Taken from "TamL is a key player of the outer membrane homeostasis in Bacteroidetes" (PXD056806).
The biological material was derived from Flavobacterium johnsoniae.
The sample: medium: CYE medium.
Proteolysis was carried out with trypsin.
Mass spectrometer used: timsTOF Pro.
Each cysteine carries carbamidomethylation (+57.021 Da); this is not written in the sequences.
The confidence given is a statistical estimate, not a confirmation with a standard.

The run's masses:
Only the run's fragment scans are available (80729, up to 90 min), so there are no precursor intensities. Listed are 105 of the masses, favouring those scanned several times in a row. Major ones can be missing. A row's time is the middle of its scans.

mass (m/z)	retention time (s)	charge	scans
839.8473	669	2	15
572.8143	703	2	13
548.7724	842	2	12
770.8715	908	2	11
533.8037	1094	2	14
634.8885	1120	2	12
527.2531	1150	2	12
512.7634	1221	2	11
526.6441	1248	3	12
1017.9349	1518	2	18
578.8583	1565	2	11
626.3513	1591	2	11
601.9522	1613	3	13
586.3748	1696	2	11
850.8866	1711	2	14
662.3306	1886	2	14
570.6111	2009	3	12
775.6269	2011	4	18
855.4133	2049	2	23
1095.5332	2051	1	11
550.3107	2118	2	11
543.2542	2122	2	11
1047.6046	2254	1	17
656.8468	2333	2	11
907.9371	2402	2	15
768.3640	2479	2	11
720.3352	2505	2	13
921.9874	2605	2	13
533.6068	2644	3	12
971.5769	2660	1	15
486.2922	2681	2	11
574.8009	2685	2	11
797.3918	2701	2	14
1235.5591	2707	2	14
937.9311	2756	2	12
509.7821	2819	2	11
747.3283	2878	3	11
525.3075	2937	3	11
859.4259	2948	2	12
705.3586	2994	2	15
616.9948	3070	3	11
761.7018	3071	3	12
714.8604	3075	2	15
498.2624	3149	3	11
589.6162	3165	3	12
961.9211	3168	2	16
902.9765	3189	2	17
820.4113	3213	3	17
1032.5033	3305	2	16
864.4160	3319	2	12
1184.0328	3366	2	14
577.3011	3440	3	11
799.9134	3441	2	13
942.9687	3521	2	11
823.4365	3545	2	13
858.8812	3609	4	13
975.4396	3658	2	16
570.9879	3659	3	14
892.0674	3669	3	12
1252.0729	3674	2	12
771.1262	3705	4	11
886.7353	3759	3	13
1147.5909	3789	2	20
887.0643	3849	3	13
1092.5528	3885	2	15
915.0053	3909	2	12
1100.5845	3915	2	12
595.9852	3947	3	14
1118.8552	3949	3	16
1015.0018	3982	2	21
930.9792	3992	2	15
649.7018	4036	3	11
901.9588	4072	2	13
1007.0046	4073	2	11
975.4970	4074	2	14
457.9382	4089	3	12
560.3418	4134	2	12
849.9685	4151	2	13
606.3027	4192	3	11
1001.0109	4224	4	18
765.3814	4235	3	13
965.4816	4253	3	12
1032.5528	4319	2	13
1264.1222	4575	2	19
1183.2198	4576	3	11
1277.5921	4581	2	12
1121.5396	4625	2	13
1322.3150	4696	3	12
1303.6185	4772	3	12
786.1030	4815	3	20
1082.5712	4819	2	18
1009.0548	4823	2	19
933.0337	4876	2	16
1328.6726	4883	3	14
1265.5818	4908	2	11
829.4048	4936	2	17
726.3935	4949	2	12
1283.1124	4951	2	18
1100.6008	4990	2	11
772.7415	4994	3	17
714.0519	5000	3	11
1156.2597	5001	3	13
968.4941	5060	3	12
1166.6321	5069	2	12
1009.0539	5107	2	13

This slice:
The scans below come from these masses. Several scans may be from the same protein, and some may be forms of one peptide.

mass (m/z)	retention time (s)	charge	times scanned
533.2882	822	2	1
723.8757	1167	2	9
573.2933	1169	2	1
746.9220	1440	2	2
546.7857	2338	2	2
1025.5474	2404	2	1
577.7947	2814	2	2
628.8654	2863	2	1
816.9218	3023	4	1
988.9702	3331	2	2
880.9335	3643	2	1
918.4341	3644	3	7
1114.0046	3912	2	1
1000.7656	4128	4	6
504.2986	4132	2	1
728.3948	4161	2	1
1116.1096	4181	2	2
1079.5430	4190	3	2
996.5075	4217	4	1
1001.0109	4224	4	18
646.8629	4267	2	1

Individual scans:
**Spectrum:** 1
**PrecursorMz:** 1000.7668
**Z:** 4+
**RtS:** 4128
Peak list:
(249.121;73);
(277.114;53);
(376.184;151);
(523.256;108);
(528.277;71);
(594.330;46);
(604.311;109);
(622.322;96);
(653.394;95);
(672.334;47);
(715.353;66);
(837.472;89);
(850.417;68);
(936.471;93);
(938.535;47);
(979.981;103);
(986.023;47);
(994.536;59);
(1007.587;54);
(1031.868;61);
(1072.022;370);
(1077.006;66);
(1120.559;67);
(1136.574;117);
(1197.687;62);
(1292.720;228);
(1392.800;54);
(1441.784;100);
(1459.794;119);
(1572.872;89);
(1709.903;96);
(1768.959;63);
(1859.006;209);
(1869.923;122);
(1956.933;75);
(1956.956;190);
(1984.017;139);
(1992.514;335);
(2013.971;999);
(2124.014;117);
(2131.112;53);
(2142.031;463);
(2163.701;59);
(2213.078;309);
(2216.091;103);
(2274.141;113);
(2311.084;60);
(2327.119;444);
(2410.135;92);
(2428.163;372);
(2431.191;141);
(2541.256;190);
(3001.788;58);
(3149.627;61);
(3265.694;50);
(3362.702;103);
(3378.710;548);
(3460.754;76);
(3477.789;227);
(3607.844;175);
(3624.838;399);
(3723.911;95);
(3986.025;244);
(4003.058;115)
Likeliest peptide: EFVFVNNGTKPLIITNAQGSCGCTVPTSPKEPIAPGAK [confident]
From: DUF1573 domain-containing protein (Fjoh_1722, A5FJ62)
Ion assignments:
249.121  a2
277.114  b2
376.184  b3
523.256  b4
594.330  a5
604.311  b5-18
622.322  b5
653.394  y7
837.472  b15^2
850.417  b7
1007.587  y10
1031.868  y30^3
1136.574  b10
1292.720  y13
1441.784  b13-18
1459.794  b13
1572.872  b14
1709.903  y17
1859.006  b17
1869.923  y18
1956.956  y19
2013.971  y20
2124.014  y21-18
2131.112  b20
2142.031  y21
2213.078  y22
2274.141  b21-17
2327.119  y23
2410.135  y24-18
2428.163  y24
2541.256  y25
3378.710  y33
3460.754  y34-17
3477.789  y34
3607.844  y35-17
3624.838  y35
3723.911  y36

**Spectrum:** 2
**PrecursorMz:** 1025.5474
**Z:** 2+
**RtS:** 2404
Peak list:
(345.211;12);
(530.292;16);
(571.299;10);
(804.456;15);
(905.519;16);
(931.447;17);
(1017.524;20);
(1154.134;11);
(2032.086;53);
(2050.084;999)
Likeliest peptide: VGAFTKTVTITSNAEGQPTK [fairly confident]
From: DUF1573 domain-containing protein (Fjoh_1722, A5FJ62)
Ion assignments:
345.211  y3
530.292  y5
804.456  b8
905.519  b9
931.447  y9
2050.084  p

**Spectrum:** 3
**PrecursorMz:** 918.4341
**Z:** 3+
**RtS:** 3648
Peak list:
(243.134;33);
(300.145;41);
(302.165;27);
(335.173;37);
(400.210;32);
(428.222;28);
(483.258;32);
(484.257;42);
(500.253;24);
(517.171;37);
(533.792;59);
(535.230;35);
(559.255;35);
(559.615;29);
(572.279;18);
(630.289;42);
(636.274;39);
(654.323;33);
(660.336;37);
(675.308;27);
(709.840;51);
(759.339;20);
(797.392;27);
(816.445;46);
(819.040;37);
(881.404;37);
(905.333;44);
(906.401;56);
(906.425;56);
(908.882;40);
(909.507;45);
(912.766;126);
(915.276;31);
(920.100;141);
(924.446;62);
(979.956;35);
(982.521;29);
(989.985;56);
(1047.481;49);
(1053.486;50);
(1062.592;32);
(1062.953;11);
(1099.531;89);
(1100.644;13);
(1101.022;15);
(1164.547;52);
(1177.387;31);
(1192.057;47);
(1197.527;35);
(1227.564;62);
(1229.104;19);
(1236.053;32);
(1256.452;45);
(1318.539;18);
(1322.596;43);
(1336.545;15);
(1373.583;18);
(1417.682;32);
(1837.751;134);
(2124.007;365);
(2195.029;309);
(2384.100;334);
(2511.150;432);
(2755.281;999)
Likeliest peptide: IEGAGMAFESETIDYGTIAHNADGKR [fairly confident]
From: DUF1573 domain-containing protein (Fjoh_1722, A5FJ62)
Ion assignments:
243.134  b2
559.255  b6
630.289  b7
660.336  y6
759.339  b8-18
797.392  y7
906.401  b9
912.766  p-17^3
924.446  y17^2
979.956  y18-18^2
1047.481  b20^2
1053.486  y19-18^2
1192.057  y22^2
1197.527  b23^2
1227.564  y23^2
1417.682  y13
2124.007  y19
2195.029  y20
2511.150  y24

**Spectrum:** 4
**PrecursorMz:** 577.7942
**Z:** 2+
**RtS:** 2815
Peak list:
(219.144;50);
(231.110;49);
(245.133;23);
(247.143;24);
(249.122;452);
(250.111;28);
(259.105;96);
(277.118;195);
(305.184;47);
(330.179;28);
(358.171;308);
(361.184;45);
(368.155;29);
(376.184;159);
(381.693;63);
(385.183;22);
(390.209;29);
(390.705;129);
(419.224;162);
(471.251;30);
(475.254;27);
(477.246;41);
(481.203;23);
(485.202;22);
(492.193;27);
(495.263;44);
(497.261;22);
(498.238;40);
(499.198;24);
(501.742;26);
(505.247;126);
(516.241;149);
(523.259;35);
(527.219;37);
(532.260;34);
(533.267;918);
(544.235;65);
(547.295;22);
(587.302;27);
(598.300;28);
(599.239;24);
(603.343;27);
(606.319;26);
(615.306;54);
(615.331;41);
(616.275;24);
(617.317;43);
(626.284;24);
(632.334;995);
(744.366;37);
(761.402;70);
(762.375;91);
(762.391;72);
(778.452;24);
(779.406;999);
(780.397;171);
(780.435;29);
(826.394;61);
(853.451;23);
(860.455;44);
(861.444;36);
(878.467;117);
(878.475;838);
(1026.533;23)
Against scan 1, this peptide measures about 2845.46 Da lighter. Recurring here: that scan's b2, b3 and b4. Shifted by that mass: scan 1's y34 to 632.334 (y6 here).
Likeliest peptide: EFVFVNNGTK [confident]
From: DUF1573 domain-containing protein (Fjoh_1722, A5FJ62)
Ion assignments:
247.143  internal-FV
249.122  a2
259.105  b2-18
277.118  b2
305.184  y3
358.171  b3-18
376.184  b3
381.693  y7-17^2
385.183  internal-VNNG
390.209  y7^2
419.224  y4
495.263  a4
505.247  b4-18
516.241  y5-17
523.259  b4
533.267  y5
615.306  y6-17
632.334  y6
761.402  y7-18
762.375  y7-17
779.406  y7
860.455  y8-18
861.444  y8-17
878.475  y8

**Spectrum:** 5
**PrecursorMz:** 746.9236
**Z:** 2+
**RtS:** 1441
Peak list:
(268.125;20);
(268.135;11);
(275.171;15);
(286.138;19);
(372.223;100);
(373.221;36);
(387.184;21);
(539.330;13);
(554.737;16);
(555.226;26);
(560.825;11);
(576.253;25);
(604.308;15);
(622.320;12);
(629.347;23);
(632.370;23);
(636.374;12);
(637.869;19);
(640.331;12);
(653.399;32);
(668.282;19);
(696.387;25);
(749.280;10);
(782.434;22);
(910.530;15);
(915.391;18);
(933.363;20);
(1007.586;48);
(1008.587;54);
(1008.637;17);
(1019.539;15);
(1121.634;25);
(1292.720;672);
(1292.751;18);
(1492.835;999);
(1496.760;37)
Relative to scan 1, this peptide measures about 2507.21 Da lighter. Recurring here: scan 1's y7, y10 and y13.
Likeliest peptide: TVPTSPKEPIAPGAK [confident]
From: DUF1573 domain-containing protein (Fjoh_1722, A5FJ62)
Ion assignments:
275.171  y3
286.138  internal-PTS
372.223  y4
629.347  b13-18^2
636.374  y7-17
637.869  y13-18^2
640.331  internal-PTSPKE
653.399  y7
696.387  y14^2
782.434  y8
910.530  y9
1007.586  y10
1008.587  y10 M+1
1121.634  b11
1292.720  y13
1492.835  p

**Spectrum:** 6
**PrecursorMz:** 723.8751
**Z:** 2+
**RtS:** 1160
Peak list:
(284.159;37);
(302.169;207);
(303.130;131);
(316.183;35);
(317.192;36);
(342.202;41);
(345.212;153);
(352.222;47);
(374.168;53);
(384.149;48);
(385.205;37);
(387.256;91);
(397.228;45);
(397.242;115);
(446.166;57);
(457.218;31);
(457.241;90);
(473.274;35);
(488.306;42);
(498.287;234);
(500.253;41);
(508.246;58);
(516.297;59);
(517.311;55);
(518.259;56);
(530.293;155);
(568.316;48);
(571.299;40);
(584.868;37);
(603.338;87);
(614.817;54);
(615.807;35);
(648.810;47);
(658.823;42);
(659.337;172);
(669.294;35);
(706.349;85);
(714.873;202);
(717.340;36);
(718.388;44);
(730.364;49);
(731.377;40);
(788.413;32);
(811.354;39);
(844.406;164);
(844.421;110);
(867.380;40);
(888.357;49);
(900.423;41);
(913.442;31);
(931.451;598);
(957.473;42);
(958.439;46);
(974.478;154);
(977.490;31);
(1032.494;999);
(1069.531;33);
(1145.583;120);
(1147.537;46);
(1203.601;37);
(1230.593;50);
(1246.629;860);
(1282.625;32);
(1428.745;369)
Relative to scan 2, this peptide measures about 603.34 Da lighter. Shared peaks include scan 2's y3, y5 and y9. Shifted by that mass: scan 2's b9 to 302.169 (b3 here).
Likeliest peptide: TVTITSNAEGQPTK [confident]
From: DUF1573 domain-containing protein (Fjoh_1722, A5FJ62)
Ion assignments:
284.159  b3-18
302.169  b3
303.130  internal-TSN
345.212  y3
374.168  internal-TSNA
397.242  b4-18
457.218  y9-18^2
473.274  y4
488.306  a5
498.287  b5-18
508.246  y10-17^2
516.297  b5
530.293  y5
603.338  b6
614.817  y12-18^2
659.337  y6
714.873  p-18^2
730.364  y7
788.413  b8
844.421  y8
900.423  b9-17
913.442  y9-18
931.451  y9
974.478  b10
1032.494  y10
1145.583  y11
1246.629  y12
1282.625  b13-18

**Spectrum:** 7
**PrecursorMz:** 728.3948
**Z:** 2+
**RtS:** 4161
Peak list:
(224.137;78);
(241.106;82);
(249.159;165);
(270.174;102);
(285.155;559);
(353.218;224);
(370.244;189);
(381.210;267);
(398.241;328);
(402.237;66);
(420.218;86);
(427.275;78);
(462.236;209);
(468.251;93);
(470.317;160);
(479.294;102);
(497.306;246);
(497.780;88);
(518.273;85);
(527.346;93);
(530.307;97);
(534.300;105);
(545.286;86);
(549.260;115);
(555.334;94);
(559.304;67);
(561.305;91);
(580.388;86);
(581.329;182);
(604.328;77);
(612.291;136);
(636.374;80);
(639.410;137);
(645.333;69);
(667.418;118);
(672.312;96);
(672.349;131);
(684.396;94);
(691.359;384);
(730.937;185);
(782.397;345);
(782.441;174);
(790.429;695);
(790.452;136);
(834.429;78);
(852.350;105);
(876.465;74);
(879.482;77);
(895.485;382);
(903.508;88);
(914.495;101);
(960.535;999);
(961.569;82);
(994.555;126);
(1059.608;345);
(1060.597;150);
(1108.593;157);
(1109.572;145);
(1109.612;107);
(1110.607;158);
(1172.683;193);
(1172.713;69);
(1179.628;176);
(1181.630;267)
Likeliest peptide: LYANVLSNLAYSK [confident]
From: histidine kinase (Fjoh_2085, A5FI60)
Ion assignments:
249.159  a2
462.236  b4
468.251  y4
497.780  y9^2
561.305  b5
581.329  y5
782.397  y7
895.485  y8
994.555  y9
1108.593  y10
1179.628  y11
Probable second peptide in the scan: QGVIVGIVSQSLEK (2+), giving b3 285.155, b4 398.241, b5 497.306, y5 604.328, y6 691.359, y7 790.429, y8 903.508, y9 960.535, y10 1059.608, y11 1172.683

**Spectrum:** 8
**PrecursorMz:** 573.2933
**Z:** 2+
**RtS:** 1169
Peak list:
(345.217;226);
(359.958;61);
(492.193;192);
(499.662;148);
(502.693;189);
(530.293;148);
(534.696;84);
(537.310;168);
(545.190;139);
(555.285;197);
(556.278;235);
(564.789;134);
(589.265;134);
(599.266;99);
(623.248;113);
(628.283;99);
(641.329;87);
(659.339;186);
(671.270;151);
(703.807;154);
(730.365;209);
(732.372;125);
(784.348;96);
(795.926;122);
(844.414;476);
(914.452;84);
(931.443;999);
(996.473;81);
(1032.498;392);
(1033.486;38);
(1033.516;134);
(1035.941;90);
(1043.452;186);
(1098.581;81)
Against scan 6, this peptide measures about 301.16 Da lighter. Shared peaks include scan 6's y3, y5, y6, y7, y8, y9 and y10.
Likeliest peptide: ITSNAEGQPTK [confident]
From: DUF1573 domain-containing protein (Fjoh_1722, A5FJ62)
Ion assignments:
345.217  y3
530.293  y5
564.789  p-17^2
599.266  b6-17
641.329  y6-18
659.339  y6
730.365  y7
784.348  b8-17
844.414  y8
931.443  y9
1032.498  y10

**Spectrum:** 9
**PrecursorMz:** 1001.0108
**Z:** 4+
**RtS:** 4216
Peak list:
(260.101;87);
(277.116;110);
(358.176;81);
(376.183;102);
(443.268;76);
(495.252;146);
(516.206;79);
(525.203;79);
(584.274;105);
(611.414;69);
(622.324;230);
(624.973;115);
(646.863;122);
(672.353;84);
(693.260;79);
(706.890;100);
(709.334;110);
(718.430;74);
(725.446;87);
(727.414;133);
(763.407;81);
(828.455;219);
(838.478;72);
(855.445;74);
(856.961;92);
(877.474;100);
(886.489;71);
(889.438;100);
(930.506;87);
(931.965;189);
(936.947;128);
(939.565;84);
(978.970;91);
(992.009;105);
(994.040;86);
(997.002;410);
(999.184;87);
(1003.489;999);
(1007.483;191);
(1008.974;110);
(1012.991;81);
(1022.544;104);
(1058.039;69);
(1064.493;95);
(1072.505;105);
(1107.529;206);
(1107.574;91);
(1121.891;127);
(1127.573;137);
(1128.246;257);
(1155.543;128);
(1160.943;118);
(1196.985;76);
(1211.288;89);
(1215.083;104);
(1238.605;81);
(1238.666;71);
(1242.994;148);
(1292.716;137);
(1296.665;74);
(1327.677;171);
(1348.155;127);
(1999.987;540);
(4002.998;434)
Likeliest peptide: EFVFVNNGTKPLIITNAQGSCGCTVPTSPKEPIAPGAK with an M+1 precursor [doubtful]; EFVFVNN[Deamidated]GTKPLIITNAQGSCGCTVPTSPKEPIAPGAK [doubtful]; EFVFVNNGTKPLIITNAQ[Deamidated]GSCGCTVPTSPKEPIAPGAK [doubtful]
From: DUF1573 domain-containing protein (Fjoh_1722, A5FJ62), if the peptide is right
Ion assignments under the best match:
277.116  b2
358.176  b3-18
376.183  b3
443.268  y5
622.324  b5
646.863  y13^2
828.455  b15-18^2
855.445  y17^2
889.438  b8-18
978.970  y19^2
994.040  b18^2
1007.483  y20^2
1022.544  b19^2
1155.543  y23-17^2
1292.716  y13
1327.677  y26^2

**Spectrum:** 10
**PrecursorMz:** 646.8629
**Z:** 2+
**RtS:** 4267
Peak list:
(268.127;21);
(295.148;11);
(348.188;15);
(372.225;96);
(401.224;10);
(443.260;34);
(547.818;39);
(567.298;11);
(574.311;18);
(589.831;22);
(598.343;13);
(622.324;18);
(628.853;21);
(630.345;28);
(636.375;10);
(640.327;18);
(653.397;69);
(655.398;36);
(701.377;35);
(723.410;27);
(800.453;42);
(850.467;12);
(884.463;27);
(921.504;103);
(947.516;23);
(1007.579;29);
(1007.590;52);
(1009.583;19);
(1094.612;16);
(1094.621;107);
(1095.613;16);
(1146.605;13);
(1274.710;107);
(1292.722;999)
Compared with scan 5, this peptide measures about 200.12 Da lighter. Shared peaks include that scan's y4, y7 and y10. Shifted by that mass: scan 5's b11 to 921.504 (b9 here).
Likeliest peptide: PTSPKEPIAPGAK [confident]
From: DUF1573 domain-containing protein (Fjoh_1722, A5FJ62)
Ion assignments:
268.127  b3-18
372.225  y4
443.260  y5
547.818  y11^2
589.831  y12-17^2
598.343  y12^2
622.324  b6-18
636.375  y7-17
640.327  b6
653.397  y7
850.467  b8
921.504  b9
1007.590  y10
1094.621  y11
1146.605  b12
1292.722  p

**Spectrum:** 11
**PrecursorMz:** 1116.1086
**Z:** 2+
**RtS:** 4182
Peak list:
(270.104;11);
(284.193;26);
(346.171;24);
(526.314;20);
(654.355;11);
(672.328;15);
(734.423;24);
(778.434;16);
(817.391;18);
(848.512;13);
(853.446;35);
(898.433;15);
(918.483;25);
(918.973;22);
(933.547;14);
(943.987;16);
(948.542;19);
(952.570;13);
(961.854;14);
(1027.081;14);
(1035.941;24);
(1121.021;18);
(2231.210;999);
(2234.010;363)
Likeliest peptide: AVLLEHAITPIQQYSYTVGK [fairly confident]
From: OST-HTH/LOTUS domain-containing protein (SAMN05444388_105156, A0A1M7BPV6)
Ion assignments:
284.193  b3
526.314  b5
654.355  y6
734.423  b7
817.391  y7
853.446  y15^2
948.542  b9

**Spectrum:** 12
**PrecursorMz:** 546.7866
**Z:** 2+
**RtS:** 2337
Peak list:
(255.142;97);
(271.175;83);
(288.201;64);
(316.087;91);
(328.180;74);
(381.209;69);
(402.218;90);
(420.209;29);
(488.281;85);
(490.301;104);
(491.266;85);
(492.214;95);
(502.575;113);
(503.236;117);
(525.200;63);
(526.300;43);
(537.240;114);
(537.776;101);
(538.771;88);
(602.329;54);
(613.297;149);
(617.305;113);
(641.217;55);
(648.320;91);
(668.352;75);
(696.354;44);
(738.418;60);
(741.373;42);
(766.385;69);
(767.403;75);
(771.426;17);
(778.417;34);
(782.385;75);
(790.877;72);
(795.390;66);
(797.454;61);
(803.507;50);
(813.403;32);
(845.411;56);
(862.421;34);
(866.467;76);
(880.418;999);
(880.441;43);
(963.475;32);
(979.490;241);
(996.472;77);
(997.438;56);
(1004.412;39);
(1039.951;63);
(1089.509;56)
Likeliest peptide: LVDYNEALR [confident]
From: histidine kinase (Fjoh_2085, A5FI60)
Ion assignments:
271.175  y2-17
288.201  y2
488.281  y4
537.776  p-18^2
602.329  y5
862.421  y7-18
880.418  y7
979.490  y8

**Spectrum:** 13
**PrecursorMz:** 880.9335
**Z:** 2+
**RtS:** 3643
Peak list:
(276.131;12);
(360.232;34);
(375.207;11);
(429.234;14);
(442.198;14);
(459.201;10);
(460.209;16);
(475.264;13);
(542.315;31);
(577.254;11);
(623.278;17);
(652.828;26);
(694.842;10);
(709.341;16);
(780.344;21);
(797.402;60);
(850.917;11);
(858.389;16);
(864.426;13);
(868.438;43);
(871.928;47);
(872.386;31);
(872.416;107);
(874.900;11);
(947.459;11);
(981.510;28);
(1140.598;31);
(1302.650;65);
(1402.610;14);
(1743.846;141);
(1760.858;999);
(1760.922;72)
Likeliest peptide: ETIDYGTIAHNADGKR [fairly confident]
From: DUF1573 domain-containing protein (Fjoh_1722, A5FJ62)
Ion assignments:
360.232  y3
459.201  b4
475.264  y4
709.341  y13^2
780.344  b7
797.402  y7
868.438  y8
871.928  p-18^2
872.416  p-17^2
981.510  y9
1302.650  y12
1760.858  p

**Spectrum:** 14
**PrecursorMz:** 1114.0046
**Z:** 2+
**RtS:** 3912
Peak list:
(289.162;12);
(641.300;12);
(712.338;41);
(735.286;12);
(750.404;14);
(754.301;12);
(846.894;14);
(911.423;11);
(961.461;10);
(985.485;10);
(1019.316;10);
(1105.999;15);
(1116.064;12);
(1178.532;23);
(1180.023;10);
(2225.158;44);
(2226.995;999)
Likeliest peptide: GMAFESETIDYGTIAHNADGK [tentative]
From: DUF1573 domain-containing protein (Fjoh_1722, A5FJ62), if the peptide is right
Ion assignments:
641.300  y6
712.338  y7
2226.995  p

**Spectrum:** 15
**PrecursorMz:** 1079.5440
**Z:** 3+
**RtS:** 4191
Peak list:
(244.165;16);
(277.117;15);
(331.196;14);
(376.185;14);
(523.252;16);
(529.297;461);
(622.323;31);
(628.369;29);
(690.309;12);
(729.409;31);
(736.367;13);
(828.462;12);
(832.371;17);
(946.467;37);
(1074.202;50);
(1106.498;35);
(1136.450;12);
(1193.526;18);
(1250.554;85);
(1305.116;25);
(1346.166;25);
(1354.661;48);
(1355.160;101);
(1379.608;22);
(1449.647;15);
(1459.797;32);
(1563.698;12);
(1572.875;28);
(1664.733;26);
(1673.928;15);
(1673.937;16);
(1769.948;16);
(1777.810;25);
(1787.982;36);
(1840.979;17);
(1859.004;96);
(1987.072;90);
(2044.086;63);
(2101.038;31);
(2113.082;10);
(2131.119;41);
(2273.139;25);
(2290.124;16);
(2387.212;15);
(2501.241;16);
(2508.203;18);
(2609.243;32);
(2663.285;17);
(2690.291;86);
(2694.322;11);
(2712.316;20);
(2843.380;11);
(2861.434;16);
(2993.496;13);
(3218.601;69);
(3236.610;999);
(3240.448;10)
Compared with scan 1, this peptide measures about 763.43 Da lighter. Shared peaks include that scan's b2, b3, b4, b5, b13, b14, b17 and b20. Shifted by that mass: scan 1's y10 to 244.165 (y2 here), y13 to 529.297 (y5 here), y17 to 946.467 (y9 here), y18 to 1106.498 (y10 here), y19 to 1193.526 (y11 here).
Likeliest peptide: EFVFVNNGTKPLIITNAQGSCGCTVPTSPK [confident]
From: DUF1573 domain-containing protein (Fjoh_1722, A5FJ62)
Ion assignments:
244.165  y2
277.117  b2
331.196  y3
376.185  b3
523.252  b4
529.297  y5
622.323  b5
628.369  y6
729.409  y7
736.367  b6
828.462  b15-18^2
946.467  y9
1106.498  y10
1193.526  y11
1250.554  y12
1305.116  b24^2
1346.166  b25-17^2
1354.661  b25^2
1355.160  b25^2 M+1
1449.647  y14
1459.797  b13
1563.698  y15
1572.875  b14
1664.733  y16
1673.928  b15
1769.948  b16-18
1777.810  y17
1787.982  b16
1840.979  b17-18
1859.004  b17
1987.072  b18
2044.086  b19
2101.038  y20
2113.082  b20-18
2131.119  b20
2273.139  b21-18
2387.212  y23
2501.241  y24
2508.203  b23
2609.243  b24
2690.291  b25-18
2843.380  y27-18
2861.434  y27
3236.610  p

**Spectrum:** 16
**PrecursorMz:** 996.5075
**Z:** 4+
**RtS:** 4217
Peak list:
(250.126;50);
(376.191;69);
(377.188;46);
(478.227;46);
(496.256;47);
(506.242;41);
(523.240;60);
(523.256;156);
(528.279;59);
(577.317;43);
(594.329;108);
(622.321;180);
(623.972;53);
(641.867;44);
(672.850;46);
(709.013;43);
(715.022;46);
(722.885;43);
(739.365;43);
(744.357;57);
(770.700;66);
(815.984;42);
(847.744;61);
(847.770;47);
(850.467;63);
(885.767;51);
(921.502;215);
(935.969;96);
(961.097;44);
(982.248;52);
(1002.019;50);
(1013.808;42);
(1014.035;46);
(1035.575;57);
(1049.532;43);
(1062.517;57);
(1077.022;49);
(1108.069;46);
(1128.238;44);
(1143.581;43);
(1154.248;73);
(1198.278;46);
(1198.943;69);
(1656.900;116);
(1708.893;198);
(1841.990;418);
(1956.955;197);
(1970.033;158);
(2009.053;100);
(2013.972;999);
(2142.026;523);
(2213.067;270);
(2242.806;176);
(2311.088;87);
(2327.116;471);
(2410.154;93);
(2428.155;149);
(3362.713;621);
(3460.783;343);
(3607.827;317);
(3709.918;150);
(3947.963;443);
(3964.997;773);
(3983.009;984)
Likeliest peptide: EFVFVN[Ammonia-loss]NGTKPLIITNAQGSCGCTVPTSPKEPIAPGAK [doubtful]; EFVFVNN[Ammonia-loss]GTKPLIITNAQGSCGCTVPTSPKEPIAPGAK [doubtful]
From: DUF1573 domain-containing protein (Fjoh_1722, A5FJ62), if the peptide is right
Ion assignments under the best match:
376.191  b3
523.256  b4
594.329  a5
622.321  b5
623.972  y18^3
847.744  y25^3
921.502  b17^2
1014.035  b19^2
1062.517  y21-18^2
1154.248  y34^3
1656.900  b15
1841.990  b17
1956.955  y19
1970.033  b18
2009.053  b19-18
2013.972  y20
2142.026  y21
2213.067  y22
2327.116  y23
2410.154  y24-18
2428.155  y24
3460.783  y34
3607.827  y35
3983.009  p

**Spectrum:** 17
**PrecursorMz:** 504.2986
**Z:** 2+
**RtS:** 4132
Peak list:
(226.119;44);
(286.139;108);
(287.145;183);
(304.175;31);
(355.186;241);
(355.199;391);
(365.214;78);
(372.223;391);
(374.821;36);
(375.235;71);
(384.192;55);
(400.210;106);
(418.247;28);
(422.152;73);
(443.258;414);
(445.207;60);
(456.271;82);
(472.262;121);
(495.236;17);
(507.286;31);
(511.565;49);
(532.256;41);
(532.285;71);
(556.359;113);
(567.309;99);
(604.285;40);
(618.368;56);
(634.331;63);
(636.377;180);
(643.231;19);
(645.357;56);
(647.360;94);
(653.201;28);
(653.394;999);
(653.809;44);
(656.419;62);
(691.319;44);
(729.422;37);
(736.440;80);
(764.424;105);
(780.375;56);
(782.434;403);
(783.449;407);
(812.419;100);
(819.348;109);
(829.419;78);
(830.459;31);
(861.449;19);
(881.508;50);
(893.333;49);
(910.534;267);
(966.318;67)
Compared with scan 10, the neutral mass is about 285.13 Da lighter. Shared peaks include scan 10's y4, y5 and y7. Shifted by that mass: that scan's b6 to 355.199 (b3 here), b9 to 636.377 (b6 here).
Likeliest peptide: PKEPIAPGAK [confident]
From: DUF1573 domain-containing protein (Fjoh_1722, A5FJ62)
Ion assignments:
226.119  internal-APG
355.199  b3
372.223  y4
443.258  y5
618.368  b6-18
636.377  b6
653.394  y7
764.424  y8-18
782.434  y8
910.534  y9

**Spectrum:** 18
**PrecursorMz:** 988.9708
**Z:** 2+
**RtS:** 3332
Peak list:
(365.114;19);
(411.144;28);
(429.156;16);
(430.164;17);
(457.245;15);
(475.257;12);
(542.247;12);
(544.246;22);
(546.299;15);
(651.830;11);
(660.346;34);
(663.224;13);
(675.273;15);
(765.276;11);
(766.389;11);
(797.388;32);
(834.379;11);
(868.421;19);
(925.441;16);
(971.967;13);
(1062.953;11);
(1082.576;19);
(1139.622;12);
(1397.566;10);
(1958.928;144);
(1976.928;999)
Compared with scan 13, this peptide measures about 216.07 Da heavier. The peaks in common include that scan's y4 and y7. Shifted by that mass: that scan's b4 to 675.273 (b6 here).
Likeliest peptide: ESETIDYGTIAHNADGKR [fairly confident]
From: DUF1573 domain-containing protein (Fjoh_1722, A5FJ62)
Ion assignments:
429.156  b4-18
457.245  y4-18
475.257  y4
542.247  b5-18
546.299  y5
651.830  y12^2
660.346  y6
675.273  b6
797.388  y7
1082.576  y10
1976.928  p

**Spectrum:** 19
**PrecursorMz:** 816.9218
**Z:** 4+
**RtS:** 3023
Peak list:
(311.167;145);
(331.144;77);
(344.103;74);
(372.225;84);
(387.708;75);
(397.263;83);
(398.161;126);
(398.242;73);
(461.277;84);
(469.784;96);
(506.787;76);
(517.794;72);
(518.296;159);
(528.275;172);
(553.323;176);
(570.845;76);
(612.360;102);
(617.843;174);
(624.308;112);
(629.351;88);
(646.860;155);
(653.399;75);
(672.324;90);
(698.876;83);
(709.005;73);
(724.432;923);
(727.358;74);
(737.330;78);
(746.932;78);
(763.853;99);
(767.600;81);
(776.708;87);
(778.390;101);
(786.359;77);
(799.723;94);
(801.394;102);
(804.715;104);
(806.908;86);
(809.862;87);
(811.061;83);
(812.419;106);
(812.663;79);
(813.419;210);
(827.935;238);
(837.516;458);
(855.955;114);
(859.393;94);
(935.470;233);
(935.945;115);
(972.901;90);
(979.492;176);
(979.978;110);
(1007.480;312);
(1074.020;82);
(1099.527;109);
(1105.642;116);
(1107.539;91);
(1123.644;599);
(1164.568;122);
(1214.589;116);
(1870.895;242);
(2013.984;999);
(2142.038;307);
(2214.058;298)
Against scan 1, this peptide measures about 735.38 Da lighter. Shared peaks include scan 1's y7, y20 and y21. Shifted by that mass, divided by the ion's charge: scan 1's b15^2 to 469.784 (b9^2 here), b17 to 1123.644 (b11 here).
Likeliest peptide: NGTKPLIITNAQGSCGCTVPTSPKEPIAPGAK [fairly confident]
From: DUF1573 domain-containing protein (Fjoh_1722, A5FJ62)
Ion assignments:
372.225  y4
461.277  b9-17^2
469.784  b9^2
517.794  b10-18^2
518.296  b10-17^2
553.323  b11-18^2
617.843  b12-17^2
646.860  y13^2
653.399  y7
724.432  b7
746.932  y15^2
778.390  b15^2
806.908  b16^2
812.419  p-18^4
812.663  p-17^4
837.516  b8
935.470  y18^2
1007.480  y20^2
1105.642  b11-18
1123.644  b11
1214.589  y24^2
2013.984  y20
2142.038  y21

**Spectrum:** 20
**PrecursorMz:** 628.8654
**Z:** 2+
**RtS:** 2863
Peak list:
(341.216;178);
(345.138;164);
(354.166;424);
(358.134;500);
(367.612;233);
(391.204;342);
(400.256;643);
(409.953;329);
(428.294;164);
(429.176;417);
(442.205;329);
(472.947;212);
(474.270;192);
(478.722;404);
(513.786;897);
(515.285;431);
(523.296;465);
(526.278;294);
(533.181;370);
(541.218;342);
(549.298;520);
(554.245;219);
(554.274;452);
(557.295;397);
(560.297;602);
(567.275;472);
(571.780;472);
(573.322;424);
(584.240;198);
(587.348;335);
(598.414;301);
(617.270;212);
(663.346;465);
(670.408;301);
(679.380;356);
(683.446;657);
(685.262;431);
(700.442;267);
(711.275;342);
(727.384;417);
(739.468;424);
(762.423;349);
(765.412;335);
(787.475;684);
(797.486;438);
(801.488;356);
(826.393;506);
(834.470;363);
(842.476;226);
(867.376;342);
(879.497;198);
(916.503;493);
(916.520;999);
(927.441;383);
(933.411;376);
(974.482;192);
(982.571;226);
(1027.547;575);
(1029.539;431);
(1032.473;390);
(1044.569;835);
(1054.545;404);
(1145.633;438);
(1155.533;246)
Likeliest peptide: IVQESILNVNK [confident]
From: histidine kinase (Fjoh_2085, A5FI60)
Ion assignments:
341.216  b3
474.270  y4
513.786  y9-18^2
557.295  b5
587.348  y5
700.442  y6
787.475  y7
879.497  b8-18
916.503  y8
1027.547  y9-17
1044.569  y9
Probable second peptide in the scan: EM[Oxidation]ANNGLIPGVK (2+), giving y4 400.256, y7 683.446, y8 797.486, y10 982.571

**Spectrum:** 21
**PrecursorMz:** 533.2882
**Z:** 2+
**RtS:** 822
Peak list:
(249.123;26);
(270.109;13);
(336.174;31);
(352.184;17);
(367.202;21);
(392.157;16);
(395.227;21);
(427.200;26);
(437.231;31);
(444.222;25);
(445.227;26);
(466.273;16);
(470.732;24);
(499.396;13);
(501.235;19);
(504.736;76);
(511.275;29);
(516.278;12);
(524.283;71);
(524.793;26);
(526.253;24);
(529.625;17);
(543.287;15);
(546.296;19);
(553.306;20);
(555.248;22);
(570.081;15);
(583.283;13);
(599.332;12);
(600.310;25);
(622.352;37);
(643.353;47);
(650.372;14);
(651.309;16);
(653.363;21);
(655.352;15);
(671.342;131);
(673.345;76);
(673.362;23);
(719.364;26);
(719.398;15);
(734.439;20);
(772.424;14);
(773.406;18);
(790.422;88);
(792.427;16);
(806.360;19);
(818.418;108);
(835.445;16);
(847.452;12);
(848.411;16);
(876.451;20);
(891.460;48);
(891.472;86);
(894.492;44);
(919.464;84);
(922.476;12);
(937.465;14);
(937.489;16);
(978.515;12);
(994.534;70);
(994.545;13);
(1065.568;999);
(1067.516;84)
Likeliest peptide: ATDRVGAFTK [confident]
From: DUF1573 domain-containing protein (Fjoh_1722, A5FJ62)
Ion assignments:
270.109  b3-18
336.174  b7^2
395.227  y3
427.200  b4-17
444.222  b4
466.273  y4
524.283  p-18^2
526.253  b5-17
543.287  b5
583.283  b6-17
600.310  b6
622.352  y6
643.353  a7
671.342  b7
790.422  a8
818.418  b8
876.451  y8-17
891.472  a9
919.464  b9
994.534  y9
1065.568  p

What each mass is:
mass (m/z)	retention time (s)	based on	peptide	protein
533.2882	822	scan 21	ATDRVGAFTK	DUF1573 domain-containing protein (A5FJ62)
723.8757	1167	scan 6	TVTITSNAEGQPTK	DUF1573 domain-containing protein (A5FJ62)
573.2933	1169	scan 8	ITSNAEGQPTK	DUF1573 domain-containing protein (A5FJ62)
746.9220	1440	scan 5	TVPTSPKEPIAPGAK	DUF1573 domain-containing protein (A5FJ62)
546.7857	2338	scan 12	LVDYNEALR	histidine kinase (A5FI60)
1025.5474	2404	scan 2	VGAFTKTVTITSNAEGQPTK	DUF1573 domain-containing protein (A5FJ62)
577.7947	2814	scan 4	EFVFVNNGTK	DUF1573 domain-containing protein (A5FJ62)
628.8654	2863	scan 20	IVQESILNVNK	histidine kinase (A5FI60)
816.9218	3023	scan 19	NGTKPLIITNAQGSCGCTVPTSPKEPIAPGAK	DUF1573 domain-containing protein (A5FJ62)
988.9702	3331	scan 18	ESETIDYGTIAHNADGKR	DUF1573 domain-containing protein (A5FJ62)
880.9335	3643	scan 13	ETIDYGTIAHNADGKR	DUF1573 domain-containing protein (A5FJ62)
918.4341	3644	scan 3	IEGAGMAFESETIDYGTIAHNADGKR	DUF1573 domain-containing protein (A5FJ62)
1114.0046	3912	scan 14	GMAFESETIDYGTIAHNADGK (uncertain)	DUF1573 domain-containing protein (A5FJ62), if the peptide is right
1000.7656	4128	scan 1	EFVFVNNGTKPLIITNAQGSCGCTVPTSPKEPIAPGAK	DUF1573 domain-containing protein (A5FJ62)
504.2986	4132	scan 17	PKEPIAPGAK	DUF1573 domain-containing protein (A5FJ62)
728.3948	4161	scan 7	LYANVLSNLAYSK	histidine kinase (A5FI60)
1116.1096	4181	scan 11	AVLLEHAITPIQQYSYTVGK	OST-HTH/LOTUS domain-containing protein (A0A1M7BPV6)
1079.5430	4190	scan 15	EFVFVNNGTKPLIITNAQGSCGCTVPTSPK	DUF1573 domain-containing protein (A5FJ62)
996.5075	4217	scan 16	EFVFVN[Ammonia-loss]NGTKPLIITNAQGSCGCTVPTSPKEPIAPGAK (only a guess)	DUF1573 domain-containing protein (A5FJ62), if the peptide is right
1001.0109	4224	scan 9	EFVFVNNGTKPLIITNAQGSCGCTVPTSPKEPIAPGAK with an M+1 precursor (only a guess)	DUF1573 domain-containing protein (A5FJ62), if the peptide is right
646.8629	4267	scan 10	PTSPKEPIAPGAK	DUF1573 domain-containing protein (A5FJ62)

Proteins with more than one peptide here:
- Scans 1, 2, 3, 4, 5, 6, 8, 10, 13, 15, 17, 18, 19 and 21: 14 peptides of DUF1573 domain-containing protein (Fjoh_1722, A5FJ62). These scans cover residues 36-99 and 107-130 of its 145 residues. Scans 9, 14 and 16 may belong here too.
- Scans 7, 12 and 20: 3 peptides of histidine kinase (Fjoh_2085, A5FI60). These scans cover residues 203-211, 272-284 and 588-598 of its 680 residues.